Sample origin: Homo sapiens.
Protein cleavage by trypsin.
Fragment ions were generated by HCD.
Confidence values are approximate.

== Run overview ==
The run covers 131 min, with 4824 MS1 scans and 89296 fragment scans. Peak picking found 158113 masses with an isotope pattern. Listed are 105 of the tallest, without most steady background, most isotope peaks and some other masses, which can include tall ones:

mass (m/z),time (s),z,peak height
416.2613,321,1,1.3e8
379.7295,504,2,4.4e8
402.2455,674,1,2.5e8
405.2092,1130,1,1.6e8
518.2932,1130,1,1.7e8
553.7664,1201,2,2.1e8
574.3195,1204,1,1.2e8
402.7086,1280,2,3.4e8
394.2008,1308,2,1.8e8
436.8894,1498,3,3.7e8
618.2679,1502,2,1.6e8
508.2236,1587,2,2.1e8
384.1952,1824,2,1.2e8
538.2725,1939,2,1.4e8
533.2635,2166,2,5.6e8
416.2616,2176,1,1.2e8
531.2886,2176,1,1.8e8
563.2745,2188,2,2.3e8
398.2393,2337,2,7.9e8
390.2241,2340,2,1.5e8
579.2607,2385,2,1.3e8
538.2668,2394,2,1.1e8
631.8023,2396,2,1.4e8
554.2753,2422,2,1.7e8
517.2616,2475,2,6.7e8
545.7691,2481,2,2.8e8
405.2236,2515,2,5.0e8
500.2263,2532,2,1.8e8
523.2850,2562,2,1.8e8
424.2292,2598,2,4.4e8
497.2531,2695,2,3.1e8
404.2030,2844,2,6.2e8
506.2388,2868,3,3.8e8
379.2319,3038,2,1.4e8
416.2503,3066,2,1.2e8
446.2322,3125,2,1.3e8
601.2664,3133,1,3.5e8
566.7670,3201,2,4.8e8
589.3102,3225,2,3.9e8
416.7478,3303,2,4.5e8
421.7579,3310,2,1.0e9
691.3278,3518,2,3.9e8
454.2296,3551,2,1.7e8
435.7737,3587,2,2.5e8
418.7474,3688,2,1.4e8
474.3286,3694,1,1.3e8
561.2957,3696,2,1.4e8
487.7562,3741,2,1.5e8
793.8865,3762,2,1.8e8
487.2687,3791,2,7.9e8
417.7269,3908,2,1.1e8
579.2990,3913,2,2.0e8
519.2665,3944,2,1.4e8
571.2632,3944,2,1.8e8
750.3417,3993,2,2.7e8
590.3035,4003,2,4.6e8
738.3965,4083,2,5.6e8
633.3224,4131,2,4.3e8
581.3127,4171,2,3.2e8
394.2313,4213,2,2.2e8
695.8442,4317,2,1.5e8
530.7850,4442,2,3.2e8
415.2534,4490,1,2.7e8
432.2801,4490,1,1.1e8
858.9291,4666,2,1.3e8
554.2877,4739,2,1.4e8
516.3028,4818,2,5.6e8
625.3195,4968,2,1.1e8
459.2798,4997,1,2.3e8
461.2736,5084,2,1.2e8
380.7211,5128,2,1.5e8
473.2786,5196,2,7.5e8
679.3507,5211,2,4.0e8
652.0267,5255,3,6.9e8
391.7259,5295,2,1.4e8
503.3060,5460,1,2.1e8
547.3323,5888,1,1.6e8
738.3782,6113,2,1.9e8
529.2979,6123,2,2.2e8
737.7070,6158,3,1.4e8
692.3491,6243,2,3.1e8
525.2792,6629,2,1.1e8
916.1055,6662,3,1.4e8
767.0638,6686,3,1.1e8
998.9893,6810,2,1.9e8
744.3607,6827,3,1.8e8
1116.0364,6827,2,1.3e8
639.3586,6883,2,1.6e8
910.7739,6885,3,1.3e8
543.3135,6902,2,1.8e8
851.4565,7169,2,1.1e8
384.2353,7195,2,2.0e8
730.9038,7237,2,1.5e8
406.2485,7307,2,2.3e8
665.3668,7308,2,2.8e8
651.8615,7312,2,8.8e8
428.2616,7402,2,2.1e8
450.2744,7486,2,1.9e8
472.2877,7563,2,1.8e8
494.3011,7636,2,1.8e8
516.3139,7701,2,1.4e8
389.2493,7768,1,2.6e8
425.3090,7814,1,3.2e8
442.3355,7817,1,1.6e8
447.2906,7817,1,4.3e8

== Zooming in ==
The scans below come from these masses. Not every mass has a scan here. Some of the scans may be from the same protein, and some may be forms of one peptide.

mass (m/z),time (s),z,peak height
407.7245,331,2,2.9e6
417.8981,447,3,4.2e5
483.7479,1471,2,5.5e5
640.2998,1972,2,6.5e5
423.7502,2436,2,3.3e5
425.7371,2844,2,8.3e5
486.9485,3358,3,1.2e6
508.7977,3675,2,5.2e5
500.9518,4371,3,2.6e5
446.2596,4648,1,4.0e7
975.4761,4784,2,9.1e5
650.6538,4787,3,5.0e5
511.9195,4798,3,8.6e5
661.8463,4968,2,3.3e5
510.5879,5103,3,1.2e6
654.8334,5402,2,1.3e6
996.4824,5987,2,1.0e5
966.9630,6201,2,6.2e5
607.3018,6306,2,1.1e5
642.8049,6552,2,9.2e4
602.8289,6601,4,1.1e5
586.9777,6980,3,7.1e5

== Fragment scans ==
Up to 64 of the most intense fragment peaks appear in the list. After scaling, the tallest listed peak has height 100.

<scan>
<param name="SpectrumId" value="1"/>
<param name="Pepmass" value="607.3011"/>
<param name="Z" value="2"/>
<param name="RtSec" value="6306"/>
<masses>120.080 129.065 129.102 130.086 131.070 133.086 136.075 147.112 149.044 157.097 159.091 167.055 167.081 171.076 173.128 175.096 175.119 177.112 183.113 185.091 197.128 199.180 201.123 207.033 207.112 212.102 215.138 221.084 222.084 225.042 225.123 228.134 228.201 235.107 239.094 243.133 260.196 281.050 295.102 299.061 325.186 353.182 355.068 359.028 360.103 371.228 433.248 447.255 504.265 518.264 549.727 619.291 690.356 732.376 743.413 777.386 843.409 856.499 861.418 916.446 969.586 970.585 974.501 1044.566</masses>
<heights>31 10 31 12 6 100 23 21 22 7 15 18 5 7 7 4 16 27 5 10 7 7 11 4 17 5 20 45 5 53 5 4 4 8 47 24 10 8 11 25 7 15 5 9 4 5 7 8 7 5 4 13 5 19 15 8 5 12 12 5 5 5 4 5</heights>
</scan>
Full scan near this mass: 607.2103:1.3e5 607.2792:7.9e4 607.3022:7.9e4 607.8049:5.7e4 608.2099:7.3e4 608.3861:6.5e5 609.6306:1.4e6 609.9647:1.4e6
Interpretation: (pyro)-QQLELDDELK
Posterior probability: 0.99
Runners-up: n/a
Fragment annotation: 129.102: y1-18 | 147.112: y1 | 732.376: y6 | 353.182: b3 | 619.291: y5 | 861.418: y7 | 130.086: y1-17 | 260.196: y2 | 325.186: a3 | 504.265: y4 | 371.228: y3-18 | 222.084: b2-18 | 843.409: y7-18 | 212.102: a2 | 974.501: y8

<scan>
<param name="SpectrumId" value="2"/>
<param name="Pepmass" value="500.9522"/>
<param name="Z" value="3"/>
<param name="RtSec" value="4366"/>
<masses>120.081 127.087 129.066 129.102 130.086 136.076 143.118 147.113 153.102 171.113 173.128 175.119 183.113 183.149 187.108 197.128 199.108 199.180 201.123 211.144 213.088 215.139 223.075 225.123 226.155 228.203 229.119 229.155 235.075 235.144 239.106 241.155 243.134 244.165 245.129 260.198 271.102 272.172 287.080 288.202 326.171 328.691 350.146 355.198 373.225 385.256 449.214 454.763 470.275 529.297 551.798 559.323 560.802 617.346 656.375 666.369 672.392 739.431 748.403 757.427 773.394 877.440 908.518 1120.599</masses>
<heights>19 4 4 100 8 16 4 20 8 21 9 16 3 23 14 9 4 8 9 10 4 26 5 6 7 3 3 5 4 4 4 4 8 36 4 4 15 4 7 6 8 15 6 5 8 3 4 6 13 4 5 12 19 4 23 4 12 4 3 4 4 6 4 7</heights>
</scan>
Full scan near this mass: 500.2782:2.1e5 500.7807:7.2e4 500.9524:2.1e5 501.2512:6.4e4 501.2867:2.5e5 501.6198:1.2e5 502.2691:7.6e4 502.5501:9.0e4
Interpretation: (ac)-KPLPDHVSIVEPK
Posterior probability: 0.85
Runners-up: other 0.15
Fragment annotation: 129.102: y1-18 | 244.165: y2 | 171.113: b1 | 147.113: y1 | 560.802: y10^2+ | 187.108: y3^2+ | 672.392: y6 | 326.171: int. LPD | 130.086: y1-17 | 1120.599: y10 | 226.155: y2-18 | 454.763: y8^2+ | 350.146: int. PDH | 355.198: y3-18 | 551.798: y10-18^2+ | 908.518: y8 | 449.214: int. PDHV | 617.346: y11^2+ | 143.118: a1

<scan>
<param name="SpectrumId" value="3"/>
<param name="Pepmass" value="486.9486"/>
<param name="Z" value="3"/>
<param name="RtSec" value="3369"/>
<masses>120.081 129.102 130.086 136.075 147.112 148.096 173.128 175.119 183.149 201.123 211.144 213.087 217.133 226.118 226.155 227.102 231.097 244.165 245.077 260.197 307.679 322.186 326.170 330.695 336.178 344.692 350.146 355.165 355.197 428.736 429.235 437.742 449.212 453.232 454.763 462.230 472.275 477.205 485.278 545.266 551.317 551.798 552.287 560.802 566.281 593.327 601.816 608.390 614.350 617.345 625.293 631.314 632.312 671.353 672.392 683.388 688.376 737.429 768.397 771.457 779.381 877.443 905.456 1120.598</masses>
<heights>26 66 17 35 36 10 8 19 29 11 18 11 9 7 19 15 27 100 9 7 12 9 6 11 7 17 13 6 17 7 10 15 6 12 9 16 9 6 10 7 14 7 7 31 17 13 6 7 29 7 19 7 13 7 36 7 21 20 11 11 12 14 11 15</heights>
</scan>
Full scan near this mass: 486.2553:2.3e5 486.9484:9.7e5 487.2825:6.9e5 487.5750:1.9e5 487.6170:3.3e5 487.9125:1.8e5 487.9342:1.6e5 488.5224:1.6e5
Compared with scan 2, this peptide measures about 42.01 Da lighter. Recurring here: scan 2's y1, y2, y6, y8^2+, y10, y10^2+ and y11^2+.
Interpretation: KPLPDHVSIVEPK
Posterior probability: 0.99
Runners-up: n/a
Fragment annotation: 244.165: y2 | 129.102: y1-18 | 672.392: y6 | 147.112: y1 | 560.802: y10^2+ | 183.149: int. PL-28 | 688.376: b6 | 226.155: b2 | 211.144: int. PL | 130.086: y1-17 | 344.692: b6^2+ | 355.197: y3-18 | 437.742: b8^2+ | 227.102: int. EP | 1120.598: y10 | 551.317: b5 | 350.146: int. PDH | 213.087: int. PD | 201.123: int. SI | 771.457: y7 | 485.278: b9-18^2+ | 429.235: int. SIVE | 472.275: y4 | 454.763: y8^2+ | 173.128: int. SI-28 | 428.736: b8-18^2+ | 336.178: b6-17^2+ | 551.798: y10-18^2+ | 617.345: y11^2+ | 671.353: b6-17 | 552.287: y10-17^2+ | 449.212: int. PDHV | 326.170: int. LPD

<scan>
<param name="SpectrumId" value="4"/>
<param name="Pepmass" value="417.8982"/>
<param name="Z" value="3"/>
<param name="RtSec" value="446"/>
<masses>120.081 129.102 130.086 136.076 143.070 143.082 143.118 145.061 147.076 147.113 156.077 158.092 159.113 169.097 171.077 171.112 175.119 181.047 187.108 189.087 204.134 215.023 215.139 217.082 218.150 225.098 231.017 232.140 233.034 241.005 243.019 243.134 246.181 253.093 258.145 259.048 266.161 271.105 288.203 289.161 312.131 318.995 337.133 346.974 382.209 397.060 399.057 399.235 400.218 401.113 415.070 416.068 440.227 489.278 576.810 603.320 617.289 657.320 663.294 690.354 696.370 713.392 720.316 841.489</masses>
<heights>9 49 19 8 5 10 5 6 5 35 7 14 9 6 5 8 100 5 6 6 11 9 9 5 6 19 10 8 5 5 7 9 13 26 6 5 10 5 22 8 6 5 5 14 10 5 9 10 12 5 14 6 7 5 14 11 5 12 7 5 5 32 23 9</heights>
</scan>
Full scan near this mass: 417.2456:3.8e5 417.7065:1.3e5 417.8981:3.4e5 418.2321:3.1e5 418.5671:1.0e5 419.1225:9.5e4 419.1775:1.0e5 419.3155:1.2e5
Interpretation: VSSHKPVQNQK
Posterior probability: 0.99
Runners-up: n/a
Fragment annotation: 129.102: y1-18 | 147.113: y1 | 713.392: y6 | 130.086: y1-17 | 576.810: y10^2+ | 159.113: a2 | 841.489: y7 | 169.097: b2-18 | 187.108: b2 | 258.145: y2-17 | 696.370: y6-17

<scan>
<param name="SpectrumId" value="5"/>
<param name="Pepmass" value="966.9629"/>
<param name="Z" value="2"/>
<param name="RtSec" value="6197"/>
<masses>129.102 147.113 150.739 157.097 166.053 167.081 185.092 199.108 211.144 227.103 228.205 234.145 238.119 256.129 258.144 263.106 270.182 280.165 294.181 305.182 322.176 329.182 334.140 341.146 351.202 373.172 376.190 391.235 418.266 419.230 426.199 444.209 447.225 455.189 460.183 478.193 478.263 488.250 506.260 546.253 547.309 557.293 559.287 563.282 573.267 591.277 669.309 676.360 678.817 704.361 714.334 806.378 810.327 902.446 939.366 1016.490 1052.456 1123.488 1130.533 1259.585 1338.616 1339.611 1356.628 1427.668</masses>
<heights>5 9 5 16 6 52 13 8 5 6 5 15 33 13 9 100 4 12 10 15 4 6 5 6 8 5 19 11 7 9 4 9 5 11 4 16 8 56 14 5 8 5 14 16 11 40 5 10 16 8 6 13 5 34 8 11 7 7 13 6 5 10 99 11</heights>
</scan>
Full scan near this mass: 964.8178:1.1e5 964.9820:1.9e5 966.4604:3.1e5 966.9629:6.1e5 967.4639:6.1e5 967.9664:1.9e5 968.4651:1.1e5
Interpretation: (pyro)-QPLPSAPENNPEEELASK
Posterior probability: 0.99
Runners-up: n/a
Fragment annotation: 1356.628: y12 | 488.250: b5-18 | 167.081: int. PS-18 | 902.446: y8 | 238.119: int. PSA-18 | 157.097: int. PS-28 | 678.817: y12^2+ | 305.182: y3 | 234.145: y2 | 506.260: b5 | 559.287: b6-18 | 806.378: y15^2+ | 256.129: int. PSA | 185.092: int. PS | 1130.533: y10 | 1427.668: y13 | 391.235: a4 | 455.189: int. PENN | 1016.490: y9 | 294.181: a3 | 1339.611: y12-17 | 419.230: b4 | 147.113: y1 | 478.263: a5 | 199.108: int. PE-28 | 547.309: y5 | 418.266: y4 | 227.103: int. PE | 341.146: int. PEN | 1259.585: y11 | 714.334: y13^2+ | 1338.616: y12-18 | 129.102: y1-18 | 211.144: int. PL | 669.309: int. PEEELA | 322.176: b3

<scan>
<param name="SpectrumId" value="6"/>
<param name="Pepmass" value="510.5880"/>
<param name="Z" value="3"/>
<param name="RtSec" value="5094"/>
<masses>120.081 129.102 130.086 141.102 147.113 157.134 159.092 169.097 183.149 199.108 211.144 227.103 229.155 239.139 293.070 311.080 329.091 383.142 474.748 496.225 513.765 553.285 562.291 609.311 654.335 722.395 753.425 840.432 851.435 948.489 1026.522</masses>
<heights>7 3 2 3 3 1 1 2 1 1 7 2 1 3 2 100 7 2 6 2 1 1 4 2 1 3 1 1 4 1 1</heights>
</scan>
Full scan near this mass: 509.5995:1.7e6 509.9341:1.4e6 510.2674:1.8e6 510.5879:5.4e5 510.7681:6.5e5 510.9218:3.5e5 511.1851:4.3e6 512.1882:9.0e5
Interpretation: IADFGWSVHAPSSR
Posterior probability: 0.60
Runners-up: other 0.40
Fragment annotation: 120.081: immonium F | 654.335: y6 | 513.765: y9^2+ | 1026.522: y9 | 157.134: a2 | 159.092: immonium W | 840.432: y8

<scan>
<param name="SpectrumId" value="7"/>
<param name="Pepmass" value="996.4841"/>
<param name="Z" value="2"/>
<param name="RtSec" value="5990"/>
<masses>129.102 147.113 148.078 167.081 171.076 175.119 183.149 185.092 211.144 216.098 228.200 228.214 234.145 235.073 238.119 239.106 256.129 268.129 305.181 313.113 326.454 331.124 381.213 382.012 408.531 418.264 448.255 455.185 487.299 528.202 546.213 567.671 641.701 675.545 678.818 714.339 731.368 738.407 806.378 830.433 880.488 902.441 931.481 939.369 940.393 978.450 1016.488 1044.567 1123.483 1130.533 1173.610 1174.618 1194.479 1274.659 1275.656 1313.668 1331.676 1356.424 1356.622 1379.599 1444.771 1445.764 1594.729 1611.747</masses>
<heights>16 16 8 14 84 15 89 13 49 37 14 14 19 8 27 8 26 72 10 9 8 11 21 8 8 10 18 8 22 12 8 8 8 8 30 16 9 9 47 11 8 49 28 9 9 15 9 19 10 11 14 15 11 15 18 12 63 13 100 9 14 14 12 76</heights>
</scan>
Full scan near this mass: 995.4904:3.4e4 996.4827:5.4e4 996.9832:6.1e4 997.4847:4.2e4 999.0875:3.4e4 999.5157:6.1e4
Against scan 5, this peptide measures about 59.04 Da heavier. Shared peaks include that scan's y4, y8, y9, y10, y12, y12^2+, y13^2+ and y15^2+. Moved by the same mass: scan 5's b3 to 381.213.
Interpretation: (ac)-QPLPSAPENNPEEELASK
Posterior probability: 0.90
Runners-up: n/a
Fragment annotation: 1356.622: y12 | 183.149: int. PL-28 | 171.076: b1 | 1611.747: y15 | 268.129: b2 | 211.144: int. PL | 902.441: y8 | 806.378: y15^2+ | 678.818: y12^2+ | 238.119: int. PSA-18 | 256.129: int. PSA | 381.213: b3 | 234.145: y2 | 147.113: y1 | 714.339: y13^2+ | 129.102: y1-18 | 167.081: int. PS-18 | 185.092: int. PS | 1594.729: y15-17 | 1130.533: y10 | 418.264: y4 | 305.181: y3 | 1016.488: y9 | 455.185: int. PENN

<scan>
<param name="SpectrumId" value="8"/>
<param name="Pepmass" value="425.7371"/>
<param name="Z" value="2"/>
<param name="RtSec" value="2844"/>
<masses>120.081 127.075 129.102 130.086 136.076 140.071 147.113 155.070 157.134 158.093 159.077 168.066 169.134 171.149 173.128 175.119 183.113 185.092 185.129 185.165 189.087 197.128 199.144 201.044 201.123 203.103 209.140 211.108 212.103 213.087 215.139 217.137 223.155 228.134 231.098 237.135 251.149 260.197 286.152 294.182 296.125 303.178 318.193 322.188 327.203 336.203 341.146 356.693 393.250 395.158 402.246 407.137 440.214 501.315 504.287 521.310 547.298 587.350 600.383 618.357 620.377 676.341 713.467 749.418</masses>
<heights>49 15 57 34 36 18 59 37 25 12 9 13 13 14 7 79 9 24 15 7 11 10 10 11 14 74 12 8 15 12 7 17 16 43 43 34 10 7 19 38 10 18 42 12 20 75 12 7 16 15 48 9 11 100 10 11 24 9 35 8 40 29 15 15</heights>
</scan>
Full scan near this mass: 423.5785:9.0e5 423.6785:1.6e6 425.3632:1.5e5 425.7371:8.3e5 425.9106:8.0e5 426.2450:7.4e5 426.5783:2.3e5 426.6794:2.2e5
Interpretation: TEVQVFK
Posterior probability: 0.99
Runners-up: n/a
Fragment annotation: 203.103: a2 | 147.113: y1 | 129.102: y1-18 | 120.081: immonium F | 231.098: b2 | 620.377: y5 | 294.182: y2 | 130.086: y1-17 | 327.203: int. VQV | 393.250: y3 | 749.418: y6 | 213.087: b2-18 | 521.310: y4 | 440.214: b4-18 | 504.287: y4-17
Likely interfering peptide: HVVPNEVVVQR [z=3] - 175.119: y1 | 237.135: b2 | 303.178: y2 | 336.203: b3 | 402.246: y3 | 501.315: y4 | 547.298: b5 | 600.383: y5 | 676.341: b6

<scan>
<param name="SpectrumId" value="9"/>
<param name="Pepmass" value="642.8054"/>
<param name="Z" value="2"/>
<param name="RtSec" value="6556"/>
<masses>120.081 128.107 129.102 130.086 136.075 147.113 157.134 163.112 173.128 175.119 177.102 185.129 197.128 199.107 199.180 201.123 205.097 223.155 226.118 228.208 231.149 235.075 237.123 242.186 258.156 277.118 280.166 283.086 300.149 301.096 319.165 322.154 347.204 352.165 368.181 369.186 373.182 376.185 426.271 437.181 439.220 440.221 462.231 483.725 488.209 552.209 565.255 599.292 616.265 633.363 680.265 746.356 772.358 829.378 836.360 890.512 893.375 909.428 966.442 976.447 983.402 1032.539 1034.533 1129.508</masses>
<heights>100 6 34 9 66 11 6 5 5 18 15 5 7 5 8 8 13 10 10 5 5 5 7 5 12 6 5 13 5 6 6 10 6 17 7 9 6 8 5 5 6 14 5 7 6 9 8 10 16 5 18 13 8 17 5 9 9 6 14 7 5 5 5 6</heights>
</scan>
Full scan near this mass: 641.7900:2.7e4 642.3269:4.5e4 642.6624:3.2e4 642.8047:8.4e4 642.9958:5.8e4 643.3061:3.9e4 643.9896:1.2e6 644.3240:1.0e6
Interpretation: (ac)-LYGYFHDATR
Posterior probability: 0.85
Runners-up: other 0.15
Fragment annotation: 120.081: immonium F | 136.075: immonium Y | 175.119: y1 | 966.442: y8 | 746.356: y6 | 258.156: y2-18 | 599.292: y5 | 565.255: y9^2+ | 376.185: b3 | 483.725: y8^2+ | 347.204: y3 | 319.165: b2 | 128.107: a1 | 909.428: y7 | 1129.508: y9 | 462.231: y4 | 300.149: y5^2+

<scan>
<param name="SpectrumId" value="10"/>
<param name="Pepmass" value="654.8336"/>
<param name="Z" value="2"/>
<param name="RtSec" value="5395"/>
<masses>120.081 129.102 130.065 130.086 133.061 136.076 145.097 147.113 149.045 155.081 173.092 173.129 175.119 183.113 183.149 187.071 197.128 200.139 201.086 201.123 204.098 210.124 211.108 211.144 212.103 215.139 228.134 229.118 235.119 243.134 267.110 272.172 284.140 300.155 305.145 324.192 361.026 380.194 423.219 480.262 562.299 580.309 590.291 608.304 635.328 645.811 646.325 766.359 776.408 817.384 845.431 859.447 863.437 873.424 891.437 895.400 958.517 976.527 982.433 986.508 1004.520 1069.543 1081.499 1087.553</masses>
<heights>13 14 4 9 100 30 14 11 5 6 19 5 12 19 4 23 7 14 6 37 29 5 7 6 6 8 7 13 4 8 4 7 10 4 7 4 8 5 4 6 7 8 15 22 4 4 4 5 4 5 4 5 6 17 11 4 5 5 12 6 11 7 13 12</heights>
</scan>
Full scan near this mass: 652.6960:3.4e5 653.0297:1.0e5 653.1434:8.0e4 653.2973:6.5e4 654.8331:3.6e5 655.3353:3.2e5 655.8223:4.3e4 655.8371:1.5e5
Interpretation: EVLEHPWITAN
Posterior probability: 0.99
Runners-up: n/a
Fragment annotation: 133.061: y1 | 201.123: a2 | 204.098: y2 | 187.071: y2-17 | 608.304: b5 | 173.092: int. TA | 873.424: b7-18 | 590.291: b5-18 | 145.097: int. TA-28 | 229.118: b2 | 1087.553: b9-18 | 891.437: b7 | 1004.520: b8 | 284.140: int. PW | 243.134: int. LE | 580.309: a5 | 215.139: int. IT | 197.128: int. IT-18 | 211.108: b2-18 | 305.145: y3 | 986.508: b8-18 | 863.437: a7 | 155.081: int. TA-18 | 380.194: int. LEH | 976.527: a8 | 646.325: precursor-17^2+ | 235.119: int. HP | 267.110: int. EH | 324.192: b3-18

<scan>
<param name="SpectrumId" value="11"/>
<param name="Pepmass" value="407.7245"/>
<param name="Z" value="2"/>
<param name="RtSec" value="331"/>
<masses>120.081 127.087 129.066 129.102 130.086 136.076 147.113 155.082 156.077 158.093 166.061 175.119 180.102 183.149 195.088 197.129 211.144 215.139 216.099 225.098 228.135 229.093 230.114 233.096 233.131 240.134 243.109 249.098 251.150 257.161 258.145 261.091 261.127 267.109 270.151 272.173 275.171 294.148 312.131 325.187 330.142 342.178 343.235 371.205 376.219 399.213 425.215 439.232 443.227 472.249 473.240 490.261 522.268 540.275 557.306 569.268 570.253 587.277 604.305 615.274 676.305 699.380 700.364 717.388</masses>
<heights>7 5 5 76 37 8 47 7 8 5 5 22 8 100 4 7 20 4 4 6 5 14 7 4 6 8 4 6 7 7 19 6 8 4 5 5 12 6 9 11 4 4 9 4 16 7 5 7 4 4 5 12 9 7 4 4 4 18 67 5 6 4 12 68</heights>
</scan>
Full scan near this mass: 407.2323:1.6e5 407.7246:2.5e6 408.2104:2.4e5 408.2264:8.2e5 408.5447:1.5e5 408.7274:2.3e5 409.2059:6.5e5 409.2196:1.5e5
Interpretation: PLNNTQK
Posterior probability: 0.99
Runners-up: n/a
Fragment annotation: 183.149: a2 | 129.102: y1-18 | 717.388: y6 | 604.305: y5 | 147.113: y1 | 130.086: y1-17 | 211.144: b2 | 258.145: y2-17 | 587.277: y5-17 | 376.219: y3 | 229.093: int. NN | 490.261: y4 | 700.364: y6-17 | 275.171: y2 | 325.187: b3 | 312.131: int. NNT-18 | 522.268: b5-18 | 439.232: b4 | 540.275: b5 | 257.161: y2-18 | 230.114: int. TQ | 399.213: precursor-17^2+ | 473.240: y4-17 | 228.135: int. LN | 330.142: int. NNT | 699.380: y6-18 | 342.178: int. LNN | 472.249: y4-18 | 216.099: int. NT | 443.227: int. LNNT

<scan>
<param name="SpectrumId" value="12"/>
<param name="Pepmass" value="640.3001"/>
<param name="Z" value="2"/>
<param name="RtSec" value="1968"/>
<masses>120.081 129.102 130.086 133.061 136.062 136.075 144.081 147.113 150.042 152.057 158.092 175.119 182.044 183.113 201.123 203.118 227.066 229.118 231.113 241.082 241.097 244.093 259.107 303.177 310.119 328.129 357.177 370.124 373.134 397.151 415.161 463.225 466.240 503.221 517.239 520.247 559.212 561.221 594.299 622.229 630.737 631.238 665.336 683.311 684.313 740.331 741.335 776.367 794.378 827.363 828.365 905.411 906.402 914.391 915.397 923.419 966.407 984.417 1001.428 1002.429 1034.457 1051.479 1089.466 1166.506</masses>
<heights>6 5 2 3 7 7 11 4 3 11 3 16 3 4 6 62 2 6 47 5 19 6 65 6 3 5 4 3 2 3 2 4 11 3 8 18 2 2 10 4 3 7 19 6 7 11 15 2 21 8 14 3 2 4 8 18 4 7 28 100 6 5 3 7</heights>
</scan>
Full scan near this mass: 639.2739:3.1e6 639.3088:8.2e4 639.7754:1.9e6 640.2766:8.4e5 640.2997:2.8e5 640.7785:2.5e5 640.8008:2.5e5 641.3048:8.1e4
Interpretation: LDQEEAQYQR
Posterior probability: 0.99
Runners-up: n/a
Fragment annotation: 794.378: y6 | 665.336: y5 | 923.419: y7 | 175.119: y1 | 466.240: y3 | 594.299: y4 | 517.239: y8-18^2+ | 1166.506: y9 | 136.075: immonium Y | 201.123: a2 | 1034.457: y8-17 | 229.118: b2 | 303.177: y2 | 1051.479: y8 | 357.177: b3 | 158.092: y1-17 | 905.411: y7-18 | 906.402: y7-17 | 776.367: y6-18 | 373.134: int. DQE

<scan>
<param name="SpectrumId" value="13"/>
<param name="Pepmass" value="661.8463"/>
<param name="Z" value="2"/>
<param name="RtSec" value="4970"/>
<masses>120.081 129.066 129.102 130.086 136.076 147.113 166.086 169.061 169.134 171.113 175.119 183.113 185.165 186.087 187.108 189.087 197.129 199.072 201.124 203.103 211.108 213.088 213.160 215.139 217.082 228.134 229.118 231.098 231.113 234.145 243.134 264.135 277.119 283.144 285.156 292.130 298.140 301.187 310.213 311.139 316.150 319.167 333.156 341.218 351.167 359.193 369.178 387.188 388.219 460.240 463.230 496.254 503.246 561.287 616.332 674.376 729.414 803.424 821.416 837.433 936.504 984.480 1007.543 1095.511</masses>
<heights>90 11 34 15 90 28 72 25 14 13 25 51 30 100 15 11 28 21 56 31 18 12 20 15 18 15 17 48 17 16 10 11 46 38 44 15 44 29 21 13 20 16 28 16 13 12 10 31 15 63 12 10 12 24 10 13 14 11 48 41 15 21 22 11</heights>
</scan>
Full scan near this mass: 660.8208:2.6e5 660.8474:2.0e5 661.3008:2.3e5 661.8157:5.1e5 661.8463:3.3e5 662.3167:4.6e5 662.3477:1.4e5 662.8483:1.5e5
Interpretation: DTVAVYLTPESK
Posterior probability: 0.99
Runners-up: n/a
Fragment annotation: 136.076: immonium Y | 460.240: y4 | 298.140: b3-18 | 837.433: y7 | 129.102: y1-18 | 387.188: b4 | 147.113: y1 | 561.287: y5 | 1007.543: y9 | 199.072: b2-18 | 316.150: b3 | 217.082: b2 | 234.145: y2 | 130.086: y1-17 | 936.504: y8 | 674.376: y6 | 359.193: a4 | 189.087: a2 | 369.178: b4-18

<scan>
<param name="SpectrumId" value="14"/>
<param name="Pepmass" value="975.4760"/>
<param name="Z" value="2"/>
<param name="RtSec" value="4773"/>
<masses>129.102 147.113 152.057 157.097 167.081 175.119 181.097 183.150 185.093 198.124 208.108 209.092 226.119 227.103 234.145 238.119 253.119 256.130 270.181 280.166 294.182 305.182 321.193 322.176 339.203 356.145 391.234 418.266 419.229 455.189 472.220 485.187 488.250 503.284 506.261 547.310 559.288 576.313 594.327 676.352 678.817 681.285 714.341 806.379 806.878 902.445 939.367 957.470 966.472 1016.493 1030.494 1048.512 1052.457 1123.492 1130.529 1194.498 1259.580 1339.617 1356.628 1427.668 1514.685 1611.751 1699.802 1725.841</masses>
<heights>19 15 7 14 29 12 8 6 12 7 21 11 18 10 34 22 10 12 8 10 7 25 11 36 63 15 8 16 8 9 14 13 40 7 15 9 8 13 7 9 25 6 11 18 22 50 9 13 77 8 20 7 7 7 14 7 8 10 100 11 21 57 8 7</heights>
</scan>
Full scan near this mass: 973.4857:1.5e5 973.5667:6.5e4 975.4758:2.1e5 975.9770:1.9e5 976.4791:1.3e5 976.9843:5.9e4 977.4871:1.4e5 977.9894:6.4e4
Compared with scan 5, this peptide measures about 17.03 Da heavier. Recurring here: scan 5's y9, y10, y11, y12, y12^2+, y13, y13^2+ and y15^2+. Moved by the same mass: that scan's b3 to 339.203.
Interpretation: QPLPSAPENNPEEELASK
Posterior probability: 0.99
Runners-up: n/a
Fragment annotation: 1356.628: y12 | 966.472: precursor-18^2+ | 339.203: b3 | 1611.751: y15 | 902.445: y8 | 322.176: b3-17 | 234.145: y2 | 167.081: int. PS-18 | 678.817: y12^2+ | 305.182: y3 | 238.119: int. PSA-18 | 806.878: y15^2+ M+1 | 1514.685: y14 | 208.108: b2-18 | 1030.494: b10-18 | 129.102: y1-18 | 226.119: b2 | 806.379: y15^2+ | 418.266: y4 | 147.113: y1 | 506.261: b5-17 | 356.145: int. PEE | 157.097: int. PS-28 | 1130.529: y10 | 485.187: int. PEEE | 576.313: b6-18 | 185.093: int. PS | 256.130: int. PSA | 321.193: b3-18 | 209.092: b2-17 | 1427.668: y13 | 714.341: y13^2+ | 227.103: int. PE | 547.310: y5 | 676.352: y6 | 455.189: int. PENN | 1259.580: y11 | 1016.493: y9 | 419.229: b4-17 | 594.327: b6 | 198.124: a2 | 1048.512: b10 | 681.285: int. PENNPE

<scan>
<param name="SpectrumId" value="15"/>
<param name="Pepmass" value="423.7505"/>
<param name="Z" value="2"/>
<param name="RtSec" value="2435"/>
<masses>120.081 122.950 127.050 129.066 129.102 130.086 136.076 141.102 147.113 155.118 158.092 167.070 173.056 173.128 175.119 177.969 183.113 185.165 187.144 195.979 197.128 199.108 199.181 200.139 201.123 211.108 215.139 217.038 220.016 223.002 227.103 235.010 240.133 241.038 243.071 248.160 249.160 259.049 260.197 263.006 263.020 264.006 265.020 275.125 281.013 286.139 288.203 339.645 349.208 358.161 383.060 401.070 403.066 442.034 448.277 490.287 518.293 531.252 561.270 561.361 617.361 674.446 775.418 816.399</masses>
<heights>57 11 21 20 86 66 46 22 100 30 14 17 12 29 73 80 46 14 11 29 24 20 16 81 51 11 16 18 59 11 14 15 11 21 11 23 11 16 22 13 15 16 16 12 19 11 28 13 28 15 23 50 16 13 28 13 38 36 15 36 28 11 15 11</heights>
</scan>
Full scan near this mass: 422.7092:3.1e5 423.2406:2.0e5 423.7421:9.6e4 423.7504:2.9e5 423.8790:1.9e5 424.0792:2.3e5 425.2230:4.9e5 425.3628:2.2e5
Interpretation: GDIIVTTK
Posterior probability: 0.99
Runners-up: n/a
Fragment annotation: 147.113: y1 | 129.102: y1-18 | 130.086: y1-17 | 561.361: y5 | 448.277: y4 | 349.208: y3 | 248.160: y2 | 173.056: b2 | 286.139: b3 | 674.446: y6

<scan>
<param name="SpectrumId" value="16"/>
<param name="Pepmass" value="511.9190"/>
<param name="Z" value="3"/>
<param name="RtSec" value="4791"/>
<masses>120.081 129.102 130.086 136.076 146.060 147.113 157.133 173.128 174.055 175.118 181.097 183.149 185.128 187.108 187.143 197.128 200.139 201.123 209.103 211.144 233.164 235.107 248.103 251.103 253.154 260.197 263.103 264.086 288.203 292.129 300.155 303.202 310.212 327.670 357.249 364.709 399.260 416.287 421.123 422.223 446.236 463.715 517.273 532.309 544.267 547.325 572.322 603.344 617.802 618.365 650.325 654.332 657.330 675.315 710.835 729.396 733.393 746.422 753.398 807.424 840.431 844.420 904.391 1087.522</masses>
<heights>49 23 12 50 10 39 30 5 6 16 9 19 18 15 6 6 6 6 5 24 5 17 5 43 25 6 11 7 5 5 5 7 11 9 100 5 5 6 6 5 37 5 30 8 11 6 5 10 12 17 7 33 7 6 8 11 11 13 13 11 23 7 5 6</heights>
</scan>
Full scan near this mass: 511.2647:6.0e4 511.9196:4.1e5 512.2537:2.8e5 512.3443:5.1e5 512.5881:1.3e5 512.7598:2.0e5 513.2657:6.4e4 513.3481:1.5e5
Interpretation: IADFGW(kyn)SVHAPSSR
Posterior probability: 0.85
Runners-up: other 0.15
Fragment annotation: 120.081: immonium F | 446.236: y4 | 654.332: y6 | 157.133: a2 | 517.273: y5 | 840.431: y8 | 185.128: b2 | 175.118: y1 | 753.398: y7 | 617.802: y11^2+ | 544.267: y10^2+ | 327.670: y6^2+ | 710.835: y13^2+ | 1087.522: y10 | 675.315: y12^2+ | 300.155: b3

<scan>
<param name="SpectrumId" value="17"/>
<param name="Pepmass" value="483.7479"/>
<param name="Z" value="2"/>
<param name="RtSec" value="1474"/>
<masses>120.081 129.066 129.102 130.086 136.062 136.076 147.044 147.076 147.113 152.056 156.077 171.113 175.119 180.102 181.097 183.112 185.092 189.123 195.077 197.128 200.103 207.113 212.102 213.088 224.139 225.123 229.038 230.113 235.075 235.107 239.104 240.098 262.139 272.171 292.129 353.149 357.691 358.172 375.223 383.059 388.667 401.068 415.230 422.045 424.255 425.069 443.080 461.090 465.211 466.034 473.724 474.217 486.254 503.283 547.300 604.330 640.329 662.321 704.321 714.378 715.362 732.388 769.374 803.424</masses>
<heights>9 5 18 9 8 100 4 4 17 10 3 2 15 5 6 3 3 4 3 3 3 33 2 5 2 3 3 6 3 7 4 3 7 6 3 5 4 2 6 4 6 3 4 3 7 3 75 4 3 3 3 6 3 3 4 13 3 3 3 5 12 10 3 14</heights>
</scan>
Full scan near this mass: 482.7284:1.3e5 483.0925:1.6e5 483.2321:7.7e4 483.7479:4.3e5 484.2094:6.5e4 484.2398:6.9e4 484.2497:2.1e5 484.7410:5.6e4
Interpretation: YAQTQLDK
Posterior probability: 0.99
Runners-up: n/a
Fragment annotation: 136.076: immonium Y | 207.113: a2 | 129.102: y1-18 | 147.113: y1 | 803.424: y7 | 604.330: y5 | 715.362: y6-17 | 732.388: y6 | 130.086: y1-17 | 262.139: y2 | 235.107: b2 | 375.223: y3 | 230.113: int. QT | 714.378: y6-18 | 357.691: y6-18^2+ | 503.283: y4 | 486.254: y4-17 | 200.103: int. AQ | 212.102: int. QT-18 | 358.172: int. QTQ

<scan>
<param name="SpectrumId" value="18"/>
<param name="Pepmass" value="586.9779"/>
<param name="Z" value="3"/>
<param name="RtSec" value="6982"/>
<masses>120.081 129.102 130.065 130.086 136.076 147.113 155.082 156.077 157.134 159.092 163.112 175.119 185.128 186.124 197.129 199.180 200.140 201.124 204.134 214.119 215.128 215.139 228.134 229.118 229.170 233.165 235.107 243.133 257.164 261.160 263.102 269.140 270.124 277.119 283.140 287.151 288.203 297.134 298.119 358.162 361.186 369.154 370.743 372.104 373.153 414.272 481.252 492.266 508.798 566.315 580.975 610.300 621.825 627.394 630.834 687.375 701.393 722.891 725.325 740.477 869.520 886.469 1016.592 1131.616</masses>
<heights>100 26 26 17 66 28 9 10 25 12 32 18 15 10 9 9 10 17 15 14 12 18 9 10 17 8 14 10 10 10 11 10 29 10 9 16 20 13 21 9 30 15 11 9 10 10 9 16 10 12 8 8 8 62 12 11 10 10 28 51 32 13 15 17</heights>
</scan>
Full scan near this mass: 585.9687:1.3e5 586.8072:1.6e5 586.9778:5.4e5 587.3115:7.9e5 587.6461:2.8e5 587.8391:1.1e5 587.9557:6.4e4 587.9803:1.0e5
Interpretation: QWALEDFEIGRPLGK
Posterior probability: 0.99
Runners-up: n/a
Fragment annotation: 120.081: immonium F | 627.394: y6 | 740.477: y7 | 869.520: y8 | 147.113: y1 | 725.325: b6-18 | 129.102: y1-18 | 157.134: int. AL-28 | 298.119: b2-17 | 215.139: int. LE-28 | 130.086: y1-17 | 1131.616: y10 | 287.151: a2 | 1016.592: y9 | 185.128: int. AL | 369.154: b3-17 | 204.134: y2 | 235.107: int. DF-28 | 297.134: b2-18 | 566.315: y10^2+ | 630.834: y11^2+ | 159.092: immonium W | 687.375: y12^2+ | 370.743: y7^2+ | 263.102: int. DF | 508.798: y9^2+ | 722.891: y13^2+ | 277.119: int. FE | 414.272: y4 | 243.133: int. LE | 186.124: y2-18 | 481.252: b4-18 | 358.162: int. LED | 580.975: precursor-18^3+ | 621.825: y11-18^2+ | 610.300: b5-18

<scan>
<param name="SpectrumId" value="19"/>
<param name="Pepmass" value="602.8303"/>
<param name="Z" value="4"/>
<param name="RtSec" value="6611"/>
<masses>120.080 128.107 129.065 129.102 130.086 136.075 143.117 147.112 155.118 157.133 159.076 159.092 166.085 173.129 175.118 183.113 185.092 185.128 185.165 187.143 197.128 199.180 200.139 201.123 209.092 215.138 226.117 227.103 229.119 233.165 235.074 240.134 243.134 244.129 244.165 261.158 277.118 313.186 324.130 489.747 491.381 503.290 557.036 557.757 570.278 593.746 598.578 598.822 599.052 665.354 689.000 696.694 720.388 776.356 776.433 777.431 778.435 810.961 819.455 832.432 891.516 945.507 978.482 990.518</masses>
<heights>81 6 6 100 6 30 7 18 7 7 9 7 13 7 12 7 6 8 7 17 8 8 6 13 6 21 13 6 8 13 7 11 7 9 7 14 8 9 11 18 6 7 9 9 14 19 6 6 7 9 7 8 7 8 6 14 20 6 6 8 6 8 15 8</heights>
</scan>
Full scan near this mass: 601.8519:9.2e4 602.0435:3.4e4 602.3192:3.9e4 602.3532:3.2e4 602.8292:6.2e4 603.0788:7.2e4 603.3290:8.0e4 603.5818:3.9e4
Interpretation: not identified

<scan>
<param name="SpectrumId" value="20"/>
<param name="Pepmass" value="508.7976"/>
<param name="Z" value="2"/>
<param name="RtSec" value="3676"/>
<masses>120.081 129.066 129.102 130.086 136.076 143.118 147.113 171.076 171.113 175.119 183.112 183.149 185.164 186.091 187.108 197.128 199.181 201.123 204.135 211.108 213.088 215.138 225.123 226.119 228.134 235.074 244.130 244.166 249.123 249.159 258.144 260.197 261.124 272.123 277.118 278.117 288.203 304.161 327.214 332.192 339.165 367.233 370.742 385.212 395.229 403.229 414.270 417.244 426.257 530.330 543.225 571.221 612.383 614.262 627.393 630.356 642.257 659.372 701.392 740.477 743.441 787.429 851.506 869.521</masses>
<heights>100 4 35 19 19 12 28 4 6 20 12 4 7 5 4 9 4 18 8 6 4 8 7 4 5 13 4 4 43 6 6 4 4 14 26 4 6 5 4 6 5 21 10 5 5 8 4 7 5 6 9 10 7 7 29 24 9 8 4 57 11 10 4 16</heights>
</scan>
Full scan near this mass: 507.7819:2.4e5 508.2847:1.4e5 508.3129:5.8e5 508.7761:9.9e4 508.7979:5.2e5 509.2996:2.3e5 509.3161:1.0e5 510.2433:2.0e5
Relative to scan 18, this peptide measures about 742.33 Da lighter. The peaks in common include that scan's y1, y2, y4, y6, y7, y7^2+ and y8.
Interpretation: FEIGRPLGK
Posterior probability: 0.99
Runners-up: n/a
Fragment annotation: 120.081: immonium F | 740.477: y7 | 249.123: a2 | 129.102: y1-18 | 627.393: y6 | 147.113: y1 | 277.118: b2 | 130.086: y1-17 | 869.521: y8 | 143.118: int. IG-28 | 370.742: y7^2+ | 204.135: y2 | 171.113: int. IG | 426.257: y8-18^2+ | 187.108: y2-17 | 851.506: y8-18 | 327.214: int. IGR | 414.270: y4

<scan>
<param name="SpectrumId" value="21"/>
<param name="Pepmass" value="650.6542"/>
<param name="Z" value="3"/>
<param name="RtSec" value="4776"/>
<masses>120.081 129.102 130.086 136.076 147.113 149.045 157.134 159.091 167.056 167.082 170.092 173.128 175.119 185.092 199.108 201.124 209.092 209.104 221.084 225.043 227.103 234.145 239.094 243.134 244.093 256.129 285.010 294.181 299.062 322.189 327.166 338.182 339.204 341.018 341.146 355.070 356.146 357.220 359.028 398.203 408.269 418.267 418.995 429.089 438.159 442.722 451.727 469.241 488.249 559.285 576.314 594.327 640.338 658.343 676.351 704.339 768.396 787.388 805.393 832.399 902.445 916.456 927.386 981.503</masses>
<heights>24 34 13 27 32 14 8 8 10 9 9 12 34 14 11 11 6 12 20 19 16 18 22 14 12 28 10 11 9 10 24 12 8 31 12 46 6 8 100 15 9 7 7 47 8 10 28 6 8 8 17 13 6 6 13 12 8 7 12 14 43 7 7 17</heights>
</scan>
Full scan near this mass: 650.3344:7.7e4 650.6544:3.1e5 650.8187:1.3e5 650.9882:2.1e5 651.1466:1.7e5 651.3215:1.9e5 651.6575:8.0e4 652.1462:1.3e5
The same neutral mass as scan 14, in a different charge state and at about the same time. The peaks in common include that scan's b3, b6, y1, y2, y4, y6 and y8.
Interpretation: QPLPSAPENNPEEELASK
Posterior probability: 0.90
Runners-up: n/a
Fragment annotation: 902.445: y8 | 129.102: y1-18 | 147.113: y1 | 256.129: int. PSA | 451.727: y8^2+ | 234.145: y2 | 576.314: b6-18 | 594.327: b6 | 676.351: y6 | 130.086: y1-17 | 805.393: y7 | 341.146: int. PEN | 201.124: y4-17^2+ | 442.722: y8-18^2+ | 339.204: b3 | 418.267: y4 | 787.388: y7-18 | 916.456: b9-18 | 658.343: y6-18 | 209.092: b2-17 | 356.146: int. PEE

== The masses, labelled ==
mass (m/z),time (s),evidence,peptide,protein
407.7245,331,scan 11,PLNNTQK,AURKA
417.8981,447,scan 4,VSSHKPVQNQK,AURKA
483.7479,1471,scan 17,YAQTQLDK,BECN1
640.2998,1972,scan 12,LDQEEAQYQR,BECN1
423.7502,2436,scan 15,GDIIVTTK,EXOC2
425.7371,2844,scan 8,TEVQVFK,EXOC2
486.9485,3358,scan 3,KPLPDHVSIVEPK,RPS3
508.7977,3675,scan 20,FEIGRPLGK,AURKA (or a close relative)
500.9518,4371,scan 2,(ac)-KPLPDHVSIVEPK,RPS3
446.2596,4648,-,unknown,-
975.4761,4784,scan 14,QPLPSAPENNPEEELASK,AURKA
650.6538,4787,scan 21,QPLPSAPENNPEEELASK,AURKA
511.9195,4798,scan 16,IADFGW(kyn)SVHAPSSR,AURKA
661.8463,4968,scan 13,DTVAVYLTPESK,EXOC2
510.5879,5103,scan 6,IADFGWSVHAPSSR (uncertain),"AURKA, if the peptide is right"
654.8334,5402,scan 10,EVLEHPWITAN,AURKA
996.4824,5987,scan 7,(ac)-QPLPSAPENNPEEELASK,AURKA
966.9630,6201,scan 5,(pyro)-QPLPSAPENNPEEELASK,AURKA
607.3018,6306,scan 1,(pyro)-QQLELDDELK,BECN1
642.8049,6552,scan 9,(ac)-LYGYFHDATR,AURKA
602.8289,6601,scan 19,unknown,-
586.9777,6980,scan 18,QWALEDFEIGRPLGK,AURKA

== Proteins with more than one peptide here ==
- Scans 1, 12 and 17: 3 peptides of Beclin-1 (BECN1, Q14457). These scans cover residues 222-231, 239-248 and 256-263 of its 450 residues.
- Scans 4, 5, 7, 9, 10, 11, 14, 16, 18, 20 and 21: 8 peptides of Aurora kinase A (AURKA, O14965). These scans cover residues 65-75, 91-97, 100-117, 127-141, 196-205, 272-285 and 376-386 of its 403 residues. 1 of the peptides could also come from a close relative. Scan 6 may belong here too.
- Scans 8, 13 and 15: 3 peptides of Exocyst complex component 2 (EXOC2, Q96KP1). These scans cover residues 72-79, 316-322 and 863-874 of its 924 residues.